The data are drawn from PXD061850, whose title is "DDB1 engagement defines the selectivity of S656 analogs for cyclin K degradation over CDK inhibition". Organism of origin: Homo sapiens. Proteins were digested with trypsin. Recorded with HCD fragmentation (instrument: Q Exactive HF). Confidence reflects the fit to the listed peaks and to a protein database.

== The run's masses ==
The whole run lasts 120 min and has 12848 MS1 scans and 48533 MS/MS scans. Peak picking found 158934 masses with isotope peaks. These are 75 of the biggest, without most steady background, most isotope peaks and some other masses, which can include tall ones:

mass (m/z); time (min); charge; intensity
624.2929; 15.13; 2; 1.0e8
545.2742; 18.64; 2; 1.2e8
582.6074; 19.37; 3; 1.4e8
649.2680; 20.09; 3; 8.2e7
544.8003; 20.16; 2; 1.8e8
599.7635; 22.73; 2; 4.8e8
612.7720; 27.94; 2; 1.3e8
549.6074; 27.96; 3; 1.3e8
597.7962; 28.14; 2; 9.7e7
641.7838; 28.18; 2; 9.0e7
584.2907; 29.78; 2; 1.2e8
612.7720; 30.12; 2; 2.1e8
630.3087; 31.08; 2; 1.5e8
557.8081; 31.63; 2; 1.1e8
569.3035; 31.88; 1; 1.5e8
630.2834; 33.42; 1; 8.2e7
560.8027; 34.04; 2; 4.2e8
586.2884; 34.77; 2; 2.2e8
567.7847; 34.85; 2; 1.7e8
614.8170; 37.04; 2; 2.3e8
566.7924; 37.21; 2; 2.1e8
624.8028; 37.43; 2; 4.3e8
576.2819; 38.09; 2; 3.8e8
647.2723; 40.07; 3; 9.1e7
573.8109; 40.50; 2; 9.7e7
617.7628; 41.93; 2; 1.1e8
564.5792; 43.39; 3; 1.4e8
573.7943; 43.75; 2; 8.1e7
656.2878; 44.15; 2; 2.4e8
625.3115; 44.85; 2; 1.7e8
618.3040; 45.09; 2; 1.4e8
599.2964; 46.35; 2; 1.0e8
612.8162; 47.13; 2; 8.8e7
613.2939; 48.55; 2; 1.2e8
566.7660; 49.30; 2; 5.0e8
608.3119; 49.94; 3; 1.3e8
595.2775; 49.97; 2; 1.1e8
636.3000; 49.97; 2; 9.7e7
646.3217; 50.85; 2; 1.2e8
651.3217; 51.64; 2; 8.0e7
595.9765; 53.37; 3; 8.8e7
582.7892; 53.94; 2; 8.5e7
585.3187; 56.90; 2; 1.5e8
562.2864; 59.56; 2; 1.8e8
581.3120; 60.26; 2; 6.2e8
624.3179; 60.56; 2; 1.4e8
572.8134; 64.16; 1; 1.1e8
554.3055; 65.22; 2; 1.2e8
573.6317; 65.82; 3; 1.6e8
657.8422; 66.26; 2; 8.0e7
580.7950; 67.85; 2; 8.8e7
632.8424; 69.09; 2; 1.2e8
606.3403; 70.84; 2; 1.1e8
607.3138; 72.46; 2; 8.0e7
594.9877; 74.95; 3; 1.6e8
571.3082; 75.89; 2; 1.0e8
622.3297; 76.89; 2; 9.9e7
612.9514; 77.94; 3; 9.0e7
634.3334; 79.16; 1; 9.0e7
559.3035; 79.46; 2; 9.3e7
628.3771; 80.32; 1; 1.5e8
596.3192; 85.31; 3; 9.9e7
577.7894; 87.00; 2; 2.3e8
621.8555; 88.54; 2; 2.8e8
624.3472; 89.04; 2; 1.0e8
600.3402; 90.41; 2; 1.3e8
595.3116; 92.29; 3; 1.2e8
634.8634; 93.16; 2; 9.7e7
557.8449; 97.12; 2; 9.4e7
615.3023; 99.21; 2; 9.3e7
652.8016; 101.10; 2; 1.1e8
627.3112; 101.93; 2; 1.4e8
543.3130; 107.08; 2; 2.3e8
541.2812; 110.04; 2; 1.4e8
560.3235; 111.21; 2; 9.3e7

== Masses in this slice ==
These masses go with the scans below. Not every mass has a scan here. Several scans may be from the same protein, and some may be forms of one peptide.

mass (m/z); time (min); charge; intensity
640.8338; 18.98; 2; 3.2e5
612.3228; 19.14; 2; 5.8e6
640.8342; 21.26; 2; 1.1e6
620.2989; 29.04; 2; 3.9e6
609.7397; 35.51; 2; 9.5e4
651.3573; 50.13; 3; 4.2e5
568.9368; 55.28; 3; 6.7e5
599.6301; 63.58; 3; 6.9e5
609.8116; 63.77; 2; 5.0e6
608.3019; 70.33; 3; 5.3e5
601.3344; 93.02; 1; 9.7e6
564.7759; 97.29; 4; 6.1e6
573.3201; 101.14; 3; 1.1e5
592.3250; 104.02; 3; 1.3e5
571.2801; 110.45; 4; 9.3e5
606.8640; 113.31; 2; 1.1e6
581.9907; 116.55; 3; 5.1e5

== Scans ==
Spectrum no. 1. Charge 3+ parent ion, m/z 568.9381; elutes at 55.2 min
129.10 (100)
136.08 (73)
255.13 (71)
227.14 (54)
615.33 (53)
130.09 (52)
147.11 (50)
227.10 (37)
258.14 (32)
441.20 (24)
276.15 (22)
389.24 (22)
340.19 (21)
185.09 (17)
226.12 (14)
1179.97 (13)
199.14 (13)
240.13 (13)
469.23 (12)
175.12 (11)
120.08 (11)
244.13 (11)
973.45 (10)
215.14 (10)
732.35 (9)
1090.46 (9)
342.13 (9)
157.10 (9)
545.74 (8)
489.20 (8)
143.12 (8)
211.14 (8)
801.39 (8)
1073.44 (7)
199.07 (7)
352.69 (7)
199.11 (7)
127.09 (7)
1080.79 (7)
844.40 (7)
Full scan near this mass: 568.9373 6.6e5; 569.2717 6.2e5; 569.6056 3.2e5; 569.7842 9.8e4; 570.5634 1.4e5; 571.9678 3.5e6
Assignments: y1 (147.11); y2 (276.15); y3 (389.24); y5 (615.33); y7 (844.40); y8 (973.45); b2 (255.13); b4 (441.20); b6 (732.35); b9 (1090.46); b9^2 (545.74); y1-H2O (129.10); y1-NH3 (130.09); y2-H2O (258.14); b9-NH3 (1073.44); a2 (227.14); PE-CO internal (199.11); PE internal (227.10); DK internal (244.13); PEL internal (340.19); DPE internal (342.13); PELE internal (469.23); immonium Y (136.08)
Match: [+26.0157]-LDADKYENDPELEK
Confidence in the match: fairly high
Next best: none close

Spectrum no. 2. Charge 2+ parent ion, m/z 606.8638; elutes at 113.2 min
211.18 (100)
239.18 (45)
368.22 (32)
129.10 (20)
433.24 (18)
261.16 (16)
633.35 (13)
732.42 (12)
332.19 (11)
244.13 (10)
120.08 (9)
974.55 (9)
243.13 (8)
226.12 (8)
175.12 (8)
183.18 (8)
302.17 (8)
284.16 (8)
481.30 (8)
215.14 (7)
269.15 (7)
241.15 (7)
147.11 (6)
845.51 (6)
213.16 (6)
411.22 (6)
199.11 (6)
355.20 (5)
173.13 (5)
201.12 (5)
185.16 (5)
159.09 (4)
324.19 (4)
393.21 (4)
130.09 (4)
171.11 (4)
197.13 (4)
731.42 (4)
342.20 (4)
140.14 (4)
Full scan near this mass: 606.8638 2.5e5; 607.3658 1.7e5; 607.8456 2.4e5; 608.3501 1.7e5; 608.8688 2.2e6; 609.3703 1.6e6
Assignments: y1 (147.11); y2 (261.16); y3 (332.19); y4 (433.24); y6 (633.35); y7 (732.42); y8 (845.51); y9 (974.55); b2 (239.18); b3 (368.22); b4 (481.30); y1-H2O (129.10); y1-NH3 (130.09); y2-NH3 (244.13); a2 (211.18); SI-CO internal (173.13); LV-CO internal (185.16); IT-H2O internal (197.13); SI internal (201.12); LV internal (213.16); IT internal (215.14); LE internal (243.13); SIT-H2O internal (284.16); SIT internal (302.17); ELV-H2O internal (324.19); ELV internal (342.20)
Match: [+26.0157]-VLELVSITANK
Confidence in the match: fairly high
Next best: none close

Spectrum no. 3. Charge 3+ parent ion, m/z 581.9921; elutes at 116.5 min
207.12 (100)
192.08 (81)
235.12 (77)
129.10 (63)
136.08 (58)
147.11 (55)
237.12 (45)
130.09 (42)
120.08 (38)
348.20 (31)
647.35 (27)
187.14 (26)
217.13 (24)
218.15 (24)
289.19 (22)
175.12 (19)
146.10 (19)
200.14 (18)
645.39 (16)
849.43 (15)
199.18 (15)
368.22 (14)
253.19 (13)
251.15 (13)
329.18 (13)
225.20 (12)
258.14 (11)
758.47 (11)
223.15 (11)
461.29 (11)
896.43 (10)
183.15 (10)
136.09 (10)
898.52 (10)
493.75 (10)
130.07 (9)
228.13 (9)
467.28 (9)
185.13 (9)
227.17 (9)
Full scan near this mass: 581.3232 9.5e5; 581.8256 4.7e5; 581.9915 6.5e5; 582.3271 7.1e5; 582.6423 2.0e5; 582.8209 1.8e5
Assignments: y1 (147.11); y2 (218.15); y3 (289.19); y7 (645.39); y8 (758.47); b2 (235.12); b3 (348.20); b4 (461.29); b6 (647.35); b8 (849.43); b9^2 (493.75); y1-H2O (129.10); y1-NH3 (130.09); y2-H2O (200.14); a2 (207.12); LA internal (185.13); LL-CO internal (199.18); HL-CO internal (223.15); LL internal (227.17); HL internal (251.15); ISG internal (258.14)
Match: [+26.0157]-AHLLADMAHISGLVAAK
Confidence in the match: fairly high
Next best: none close

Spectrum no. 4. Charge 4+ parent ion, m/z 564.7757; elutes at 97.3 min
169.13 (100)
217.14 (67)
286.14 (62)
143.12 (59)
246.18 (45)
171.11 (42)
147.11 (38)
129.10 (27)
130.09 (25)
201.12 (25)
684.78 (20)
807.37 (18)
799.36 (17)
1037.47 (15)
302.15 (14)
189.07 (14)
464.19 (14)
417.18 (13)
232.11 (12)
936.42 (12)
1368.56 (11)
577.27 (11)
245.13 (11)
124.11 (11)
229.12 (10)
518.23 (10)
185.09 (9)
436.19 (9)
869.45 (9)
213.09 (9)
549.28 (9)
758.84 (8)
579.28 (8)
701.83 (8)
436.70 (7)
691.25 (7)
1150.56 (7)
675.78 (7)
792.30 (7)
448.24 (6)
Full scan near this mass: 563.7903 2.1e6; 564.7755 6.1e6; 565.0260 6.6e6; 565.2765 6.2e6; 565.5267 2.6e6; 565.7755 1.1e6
Assignments: y1 (147.11); y2 (246.18); y4 (448.24); y5 (579.28); y7 (799.36); y8 (936.42); y9 (1037.47); y10 (1150.56); y14^2 (758.84); y15^2 (807.37); b2 (245.13); b3 (302.15); y1-H2O (129.10); y1-NH3 (130.09); a2 (217.14); GLD internal (286.14); MGLD internal (417.18); PDGGH internal (464.19); PDGGHL internal (577.27)
Match: IMGLDLPDGGHLTHGYMSDVK
Confidence in the match: high
Next best: none close

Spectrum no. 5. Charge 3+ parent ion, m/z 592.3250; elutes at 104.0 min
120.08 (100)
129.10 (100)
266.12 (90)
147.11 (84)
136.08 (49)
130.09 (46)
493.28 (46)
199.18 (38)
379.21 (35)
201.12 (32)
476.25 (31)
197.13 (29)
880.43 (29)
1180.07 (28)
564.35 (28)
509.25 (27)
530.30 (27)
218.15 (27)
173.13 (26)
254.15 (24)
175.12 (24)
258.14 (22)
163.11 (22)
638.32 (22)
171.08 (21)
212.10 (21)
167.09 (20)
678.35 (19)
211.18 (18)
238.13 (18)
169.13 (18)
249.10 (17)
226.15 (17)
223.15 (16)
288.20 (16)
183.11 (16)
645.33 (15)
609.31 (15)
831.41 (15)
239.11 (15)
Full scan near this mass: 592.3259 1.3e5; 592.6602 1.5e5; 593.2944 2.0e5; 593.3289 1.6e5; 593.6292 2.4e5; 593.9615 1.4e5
Assignments: y1 (147.11); y2 (218.15); b2 (266.12); b3 (379.21); b6 (678.35); b8 (880.43); b9^2 (509.25); b11^2 (609.31); y1-H2O (129.10); y1-NH3 (130.09); y2-NH3 (201.12); a2 (238.13); ISG internal (258.14)
Match: AH[+57.0215]LLADMAHISGLVAAK
Confidence in the match: low
Next best: [+57.0215]-AHLLADMAHISGLVAAK - very low

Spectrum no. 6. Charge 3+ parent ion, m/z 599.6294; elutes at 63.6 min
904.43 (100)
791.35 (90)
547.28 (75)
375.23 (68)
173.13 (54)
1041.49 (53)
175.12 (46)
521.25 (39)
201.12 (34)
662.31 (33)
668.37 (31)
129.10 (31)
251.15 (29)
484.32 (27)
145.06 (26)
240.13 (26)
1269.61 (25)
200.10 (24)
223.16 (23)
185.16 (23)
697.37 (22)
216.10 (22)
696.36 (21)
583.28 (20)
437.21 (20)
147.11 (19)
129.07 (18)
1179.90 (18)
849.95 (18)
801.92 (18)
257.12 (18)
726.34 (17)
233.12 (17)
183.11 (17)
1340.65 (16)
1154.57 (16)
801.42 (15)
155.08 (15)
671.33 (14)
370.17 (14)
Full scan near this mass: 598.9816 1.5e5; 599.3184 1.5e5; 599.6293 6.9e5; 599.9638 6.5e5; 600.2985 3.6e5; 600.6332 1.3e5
Assignments: y1 (175.12); y3 (375.23); y5 (547.28); y6 (662.31); y7 (791.35); y8 (904.43); y9 (1041.49); y9^2 (521.25); y10 (1154.57); y11 (1269.61); y12 (1340.65); b2 (201.12); y13-NH3^2 (726.34); b2-H2O (183.11); b3-H2O (240.13); a2 (173.13); GA internal (129.07); SG internal (145.06); AQ internal (200.10); SGA internal (216.10); LH-CO internal (223.16); LH internal (251.15); GAQ internal (257.12); ADLH internal (437.21)
Match: LSGAQADLHIEDGDSIR
Confidence in the match: high
Next best: none close

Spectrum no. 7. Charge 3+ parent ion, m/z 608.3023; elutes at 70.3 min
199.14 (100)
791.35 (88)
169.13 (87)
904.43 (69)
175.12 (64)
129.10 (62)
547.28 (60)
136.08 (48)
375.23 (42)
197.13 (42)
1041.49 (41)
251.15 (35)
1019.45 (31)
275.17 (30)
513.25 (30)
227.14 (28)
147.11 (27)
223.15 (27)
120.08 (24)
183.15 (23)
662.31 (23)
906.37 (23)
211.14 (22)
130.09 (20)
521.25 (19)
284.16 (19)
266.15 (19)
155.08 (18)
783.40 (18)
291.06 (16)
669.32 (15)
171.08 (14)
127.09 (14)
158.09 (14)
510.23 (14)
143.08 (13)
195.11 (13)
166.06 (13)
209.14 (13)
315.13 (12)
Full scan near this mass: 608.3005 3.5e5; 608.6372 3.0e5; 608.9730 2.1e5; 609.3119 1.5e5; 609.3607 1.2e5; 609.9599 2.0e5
Compared with scan 6, the neutral mass is about 26.02 Da heavier. Recurring here: scan 6's y1, y3, y5, y6, y7, y8, y9 and y9^2. Shifted by that mass: scan 6's b2 to 227.14.
Assignments: y1 (175.12); y3 (375.23); y5 (547.28); y6 (662.31); y7 (791.35); y8 (904.43); y9 (1041.49); y9^2 (521.25); b2 (227.14); b3 (284.16); b7 (669.32); y1-NH3 (158.09); b3-H2O (266.15); a2 (199.14); LH-CO internal (223.15); LH internal (251.15); QAD internal (315.13)
Match: [+26.0157]-LSGAQADLHIEDGDSIR
Confidence in the match: fairly high
Next best: none close

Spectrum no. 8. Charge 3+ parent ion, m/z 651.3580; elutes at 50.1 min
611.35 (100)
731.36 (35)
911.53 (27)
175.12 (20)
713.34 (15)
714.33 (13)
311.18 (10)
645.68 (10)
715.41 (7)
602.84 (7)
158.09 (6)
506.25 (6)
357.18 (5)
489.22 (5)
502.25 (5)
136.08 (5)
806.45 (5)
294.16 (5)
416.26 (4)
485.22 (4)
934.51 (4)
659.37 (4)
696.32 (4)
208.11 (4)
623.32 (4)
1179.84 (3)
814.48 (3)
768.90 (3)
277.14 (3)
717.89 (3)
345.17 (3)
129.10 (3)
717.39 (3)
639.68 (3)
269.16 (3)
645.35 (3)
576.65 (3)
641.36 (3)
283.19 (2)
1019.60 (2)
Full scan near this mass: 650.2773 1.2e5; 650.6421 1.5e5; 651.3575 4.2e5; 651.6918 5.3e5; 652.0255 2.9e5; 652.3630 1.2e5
Assignments: y1 (175.12); y3 (416.26); y6 (715.41); y7 (814.48); y8 (911.53); y11^2 (611.35); y13^2 (717.39); b6 (731.36); b14^2 (768.90); y1-NH3 (158.09); y5-NH3 (641.36); y11-NH3^2 (602.84); b2-H2O (208.11); b3-H2O (345.17); b4-NH3 (502.25); b6-H2O (713.34); b6-NH3 (714.33); b6-H2O^2 (357.18); precursor-H2O^3 (645.35); precursor-NH3^3 (645.68); PGR internal (311.18); HRPD internal (506.25); y13^2+i (717.89)
Match: QPHRPDPGRPVGLEQLR
Confidence in the match: fairly high
Next best: none close

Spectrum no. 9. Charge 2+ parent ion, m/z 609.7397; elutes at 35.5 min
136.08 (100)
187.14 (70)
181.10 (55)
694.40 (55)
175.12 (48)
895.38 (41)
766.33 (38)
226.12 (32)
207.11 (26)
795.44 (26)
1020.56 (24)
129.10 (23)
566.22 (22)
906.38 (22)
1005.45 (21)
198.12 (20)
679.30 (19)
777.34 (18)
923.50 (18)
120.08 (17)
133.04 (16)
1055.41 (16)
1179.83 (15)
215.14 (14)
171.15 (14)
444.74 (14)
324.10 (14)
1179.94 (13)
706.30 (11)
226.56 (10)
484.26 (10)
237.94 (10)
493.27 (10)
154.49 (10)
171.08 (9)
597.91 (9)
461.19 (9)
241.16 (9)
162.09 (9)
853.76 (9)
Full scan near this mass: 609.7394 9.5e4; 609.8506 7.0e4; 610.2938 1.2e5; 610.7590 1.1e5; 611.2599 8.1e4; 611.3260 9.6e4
Assignments: y1 (175.12); y4 (566.22); y5 (679.30); y6 (766.33); y7 (895.38); y8 (1055.41); b2 (324.10); immonium C(cam) (133.04); immonium Y (136.08)
Match: YC[+57.0215]ESLAC[+57.0215]C[+57.0215]R
Confidence in the match: high
Next best: none close

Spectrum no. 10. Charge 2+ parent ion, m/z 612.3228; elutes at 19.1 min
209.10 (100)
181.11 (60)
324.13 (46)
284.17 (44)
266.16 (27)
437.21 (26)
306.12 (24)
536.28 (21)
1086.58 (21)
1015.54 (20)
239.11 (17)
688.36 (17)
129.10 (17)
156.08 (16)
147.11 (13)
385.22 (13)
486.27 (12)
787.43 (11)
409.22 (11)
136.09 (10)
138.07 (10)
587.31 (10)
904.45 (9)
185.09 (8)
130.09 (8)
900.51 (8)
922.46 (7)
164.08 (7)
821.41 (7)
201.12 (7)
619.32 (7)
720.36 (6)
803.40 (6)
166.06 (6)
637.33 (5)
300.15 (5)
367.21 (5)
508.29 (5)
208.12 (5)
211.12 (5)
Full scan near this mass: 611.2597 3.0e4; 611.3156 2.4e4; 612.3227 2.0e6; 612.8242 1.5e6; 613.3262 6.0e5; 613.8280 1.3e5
Assignments: y1 (147.11); y2 (284.17); y3 (385.22); y4 (486.27); y5 (587.31); y6 (688.36); y7 (787.43); y8 (900.51); y9 (1015.54); y10 (1086.58); b2 (209.10); b3 (324.13); b4 (437.21); b5 (536.28); b6 (637.33); y1-H2O (129.10); y1-NH3 (130.09); y2-H2O (266.16); y3-H2O (367.21); b3-H2O (306.12); b6-H2O (619.32); b7-H2O (720.36); b8-H2O (821.41); b9-H2O (922.46); a2 (181.11); a4 (409.22); a5 (508.29); VT internal (201.12); TH-CO internal (211.12); TH internal (239.11); ADI internal (300.15)
Match: HADIVTTTTHK
Confidence in the match: high
Next best: none close

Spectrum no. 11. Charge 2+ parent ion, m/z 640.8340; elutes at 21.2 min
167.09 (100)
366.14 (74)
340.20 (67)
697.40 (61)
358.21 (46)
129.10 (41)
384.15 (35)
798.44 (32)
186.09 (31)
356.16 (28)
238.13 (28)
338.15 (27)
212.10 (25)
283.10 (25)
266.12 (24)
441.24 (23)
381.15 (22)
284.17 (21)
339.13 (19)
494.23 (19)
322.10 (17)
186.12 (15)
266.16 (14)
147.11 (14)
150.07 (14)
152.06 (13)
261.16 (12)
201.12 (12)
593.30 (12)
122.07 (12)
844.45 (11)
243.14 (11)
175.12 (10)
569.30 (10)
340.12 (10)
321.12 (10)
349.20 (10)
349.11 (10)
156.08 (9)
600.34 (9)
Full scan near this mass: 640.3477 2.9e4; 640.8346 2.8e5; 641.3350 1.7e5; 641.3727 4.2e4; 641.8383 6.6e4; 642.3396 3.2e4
Assignments: y1 (147.11); y2 (284.17); b2 (266.12); b3 (381.15); b4 (494.23); b5 (593.30); y1-H2O (129.10); y2-H2O (266.16); y5-H2O (569.30); a1 (167.09); a2 (238.13)
Match: [+57.0215]-HADIVTTTTHK
Confidence in the match: low
Next best: H[+57.0215]ADIVTTTTHK - very low

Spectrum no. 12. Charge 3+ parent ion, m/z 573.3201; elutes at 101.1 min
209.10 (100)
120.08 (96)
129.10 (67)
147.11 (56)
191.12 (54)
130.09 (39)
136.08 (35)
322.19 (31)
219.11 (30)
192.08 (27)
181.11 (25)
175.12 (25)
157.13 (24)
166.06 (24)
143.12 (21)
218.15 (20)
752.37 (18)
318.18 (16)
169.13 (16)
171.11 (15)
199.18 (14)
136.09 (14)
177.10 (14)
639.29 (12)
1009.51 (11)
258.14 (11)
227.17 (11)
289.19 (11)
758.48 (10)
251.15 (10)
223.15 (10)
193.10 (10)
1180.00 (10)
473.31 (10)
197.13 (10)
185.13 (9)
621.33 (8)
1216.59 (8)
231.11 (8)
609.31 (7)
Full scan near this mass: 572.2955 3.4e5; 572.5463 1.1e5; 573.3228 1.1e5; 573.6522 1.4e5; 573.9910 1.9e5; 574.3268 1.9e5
Compared with scan 3, the neutral mass is about 26.02 Da lighter. Shared peaks include that scan's y1, y2, y3 and y8. Shifted by that mass: that scan's b2 to 209.10, b3 to 322.19, b6 to 621.33.
Assignments: y1 (147.11); y2 (218.15); y3 (289.19); y8 (758.48); b2 (209.10); b3 (322.19); b6 (621.33); b7 (752.37); b12^2 (609.31); y1-H2O (129.10); y1-NH3 (130.09); a2 (181.11); ISG internal (258.14)
Match: AHLLADMAHISGLVAAK
Confidence in the match: high
Next best: none close

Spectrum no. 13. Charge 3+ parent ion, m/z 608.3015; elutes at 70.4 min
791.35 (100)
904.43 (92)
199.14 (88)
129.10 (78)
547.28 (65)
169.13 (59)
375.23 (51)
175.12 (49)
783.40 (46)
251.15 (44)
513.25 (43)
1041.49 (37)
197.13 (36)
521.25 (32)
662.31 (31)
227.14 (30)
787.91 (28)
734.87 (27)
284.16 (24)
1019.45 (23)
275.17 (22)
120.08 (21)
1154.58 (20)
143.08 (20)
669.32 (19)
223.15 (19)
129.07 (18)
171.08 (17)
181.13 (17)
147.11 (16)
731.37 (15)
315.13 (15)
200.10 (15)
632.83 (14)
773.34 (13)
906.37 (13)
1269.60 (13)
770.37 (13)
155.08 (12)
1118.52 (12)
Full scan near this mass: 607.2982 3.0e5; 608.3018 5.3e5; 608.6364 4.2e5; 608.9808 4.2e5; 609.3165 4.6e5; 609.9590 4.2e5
Same precursor as scan 7 and at about the same time. Shared peaks include scan 7's y1, y3, y5, y6, y7, y8, y9 and y9^2.
Assignments: y1 (175.12); y3 (375.23); y5 (547.28); y6 (662.31); y7 (791.35); y8 (904.43); y9 (1041.49); y9^2 (521.25); y10 (1154.58); y11 (1269.60); y14^2 (770.37); b2 (227.14); b3 (284.16); b7 (669.32); y7-H2O (773.34); a2 (199.14); GA internal (129.07); AQ internal (200.10); LH-CO internal (223.15); LH internal (251.15); QAD internal (315.13)
Match: [+26.0157]-LSGAQADLHIEDGDSIR
Confidence in the match: fairly high
Next best: none close

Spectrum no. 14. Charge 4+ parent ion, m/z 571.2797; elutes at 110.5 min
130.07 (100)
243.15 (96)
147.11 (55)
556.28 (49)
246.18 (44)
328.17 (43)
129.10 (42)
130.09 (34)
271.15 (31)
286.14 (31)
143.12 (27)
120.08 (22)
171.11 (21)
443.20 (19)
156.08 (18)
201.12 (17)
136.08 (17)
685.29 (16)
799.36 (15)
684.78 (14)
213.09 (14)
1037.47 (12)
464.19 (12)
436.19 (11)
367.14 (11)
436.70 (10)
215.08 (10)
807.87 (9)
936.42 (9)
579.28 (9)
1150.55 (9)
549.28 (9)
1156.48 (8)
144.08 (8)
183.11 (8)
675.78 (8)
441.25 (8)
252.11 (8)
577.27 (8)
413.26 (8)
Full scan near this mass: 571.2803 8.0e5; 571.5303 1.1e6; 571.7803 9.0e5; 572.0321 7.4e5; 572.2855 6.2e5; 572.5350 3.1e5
Relative to scan 4, this peptide measures about 26.02 Da heavier. Shared peaks include scan 4's y1, y2, y5, y7, y8, y9 and y10. Shifted by that mass: scan 4's b2 to 271.15, b3 to 328.17.
Assignments: y1 (147.11); y2 (246.18); y5 (579.28); y7 (799.36); y8 (936.42); y9 (1037.47); y10 (1150.55); b2 (271.15); b3 (328.17); b4 (441.25); b5 (556.28); y1-H2O (129.10); y1-NH3 (130.09); a2 (243.15); a4 (413.26); GL-CO internal (143.12); GL internal (171.11); PD internal (213.09); GGH internal (252.11); GLD internal (286.14); DGGH internal (367.14); PDGGH internal (464.19); PDGGHL internal (577.27); immonium Y (136.08)
Match: [+26.0157]-IMGLDLPDGGHLTHGYMSDVK
Confidence in the match: fairly high
Next best: none close

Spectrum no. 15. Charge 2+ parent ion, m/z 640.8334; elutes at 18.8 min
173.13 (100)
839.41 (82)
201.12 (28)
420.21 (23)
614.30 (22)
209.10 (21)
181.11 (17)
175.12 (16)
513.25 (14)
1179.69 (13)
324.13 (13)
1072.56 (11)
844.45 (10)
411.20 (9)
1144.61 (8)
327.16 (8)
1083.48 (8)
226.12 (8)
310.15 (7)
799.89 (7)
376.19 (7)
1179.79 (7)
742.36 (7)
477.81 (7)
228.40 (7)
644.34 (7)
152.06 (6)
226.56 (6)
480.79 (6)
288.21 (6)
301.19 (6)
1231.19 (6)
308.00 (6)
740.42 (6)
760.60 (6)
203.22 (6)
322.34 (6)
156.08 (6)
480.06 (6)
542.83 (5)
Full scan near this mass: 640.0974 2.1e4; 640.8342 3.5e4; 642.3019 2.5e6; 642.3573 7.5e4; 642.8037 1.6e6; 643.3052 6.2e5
Assignments: y5 (644.34); y7 (844.45); y9 (1072.56); b2 (209.10); b3 (324.13); b8 (839.41); b8^2 (420.21); b8-H2O^2 (411.20); a2 (181.11)
Match: HADIVTTTTH[+57.0215]K
Confidence in the match: low
Next best: none close

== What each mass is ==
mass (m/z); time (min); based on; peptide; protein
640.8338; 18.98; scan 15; HADIVTTTTH[+57.0215]K (only a guess); SHMT2, if the peptide is right
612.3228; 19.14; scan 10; HADIVTTTTHK; SHMT2
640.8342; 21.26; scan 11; [+57.0215]-HADIVTTTTHK (only a guess); SHMT2, if the peptide is right
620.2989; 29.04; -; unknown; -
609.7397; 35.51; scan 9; YC[+57.0215]ESLAC[+57.0215]C[+57.0215]R; RFX5
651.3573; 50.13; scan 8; QPHRPDPGRPVGLEQLR; ADI1
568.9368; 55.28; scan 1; [+26.0157]-LDADKYENDPELEK; ADI1
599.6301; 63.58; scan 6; LSGAQADLHIEDGDSIR; ETHE1
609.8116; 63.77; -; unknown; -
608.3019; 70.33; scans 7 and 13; [+26.0157]-LSGAQADLHIEDGDSIR; ETHE1
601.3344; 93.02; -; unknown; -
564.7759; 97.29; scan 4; IMGLDLPDGGHLTHGYMSDVK; SHMT2
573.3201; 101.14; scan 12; AHLLADMAHISGLVAAK; SHMT2
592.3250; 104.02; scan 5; AH[+57.0215]LLADMAHISGLVAAK (only a guess); SHMT2, if the peptide is right
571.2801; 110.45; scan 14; [+26.0157]-IMGLDLPDGGHLTHGYMSDVK; SHMT2
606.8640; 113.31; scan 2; [+26.0157]-VLELVSITANK; SHMT2
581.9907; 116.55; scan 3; [+26.0157]-AHLLADMAHISGLVAAK; SHMT2

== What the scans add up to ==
- Scans 1 and 8: 2 peptides of Acireductone dioxygenase (ADI1, Q9BV57). These scans cover residues 16-32 and 41-54 of its 179 residues.
- Scans 2, 3, 4, 10, 12 and 14: 4 peptides of Serine hydroxymethyltransferase, mitochondrial (SHMT2, P34897). These scans cover residues 161-181, 246-262, 270-280 and 399-409 of its 504 residues. Scans 5, 11 and 15 may belong here too.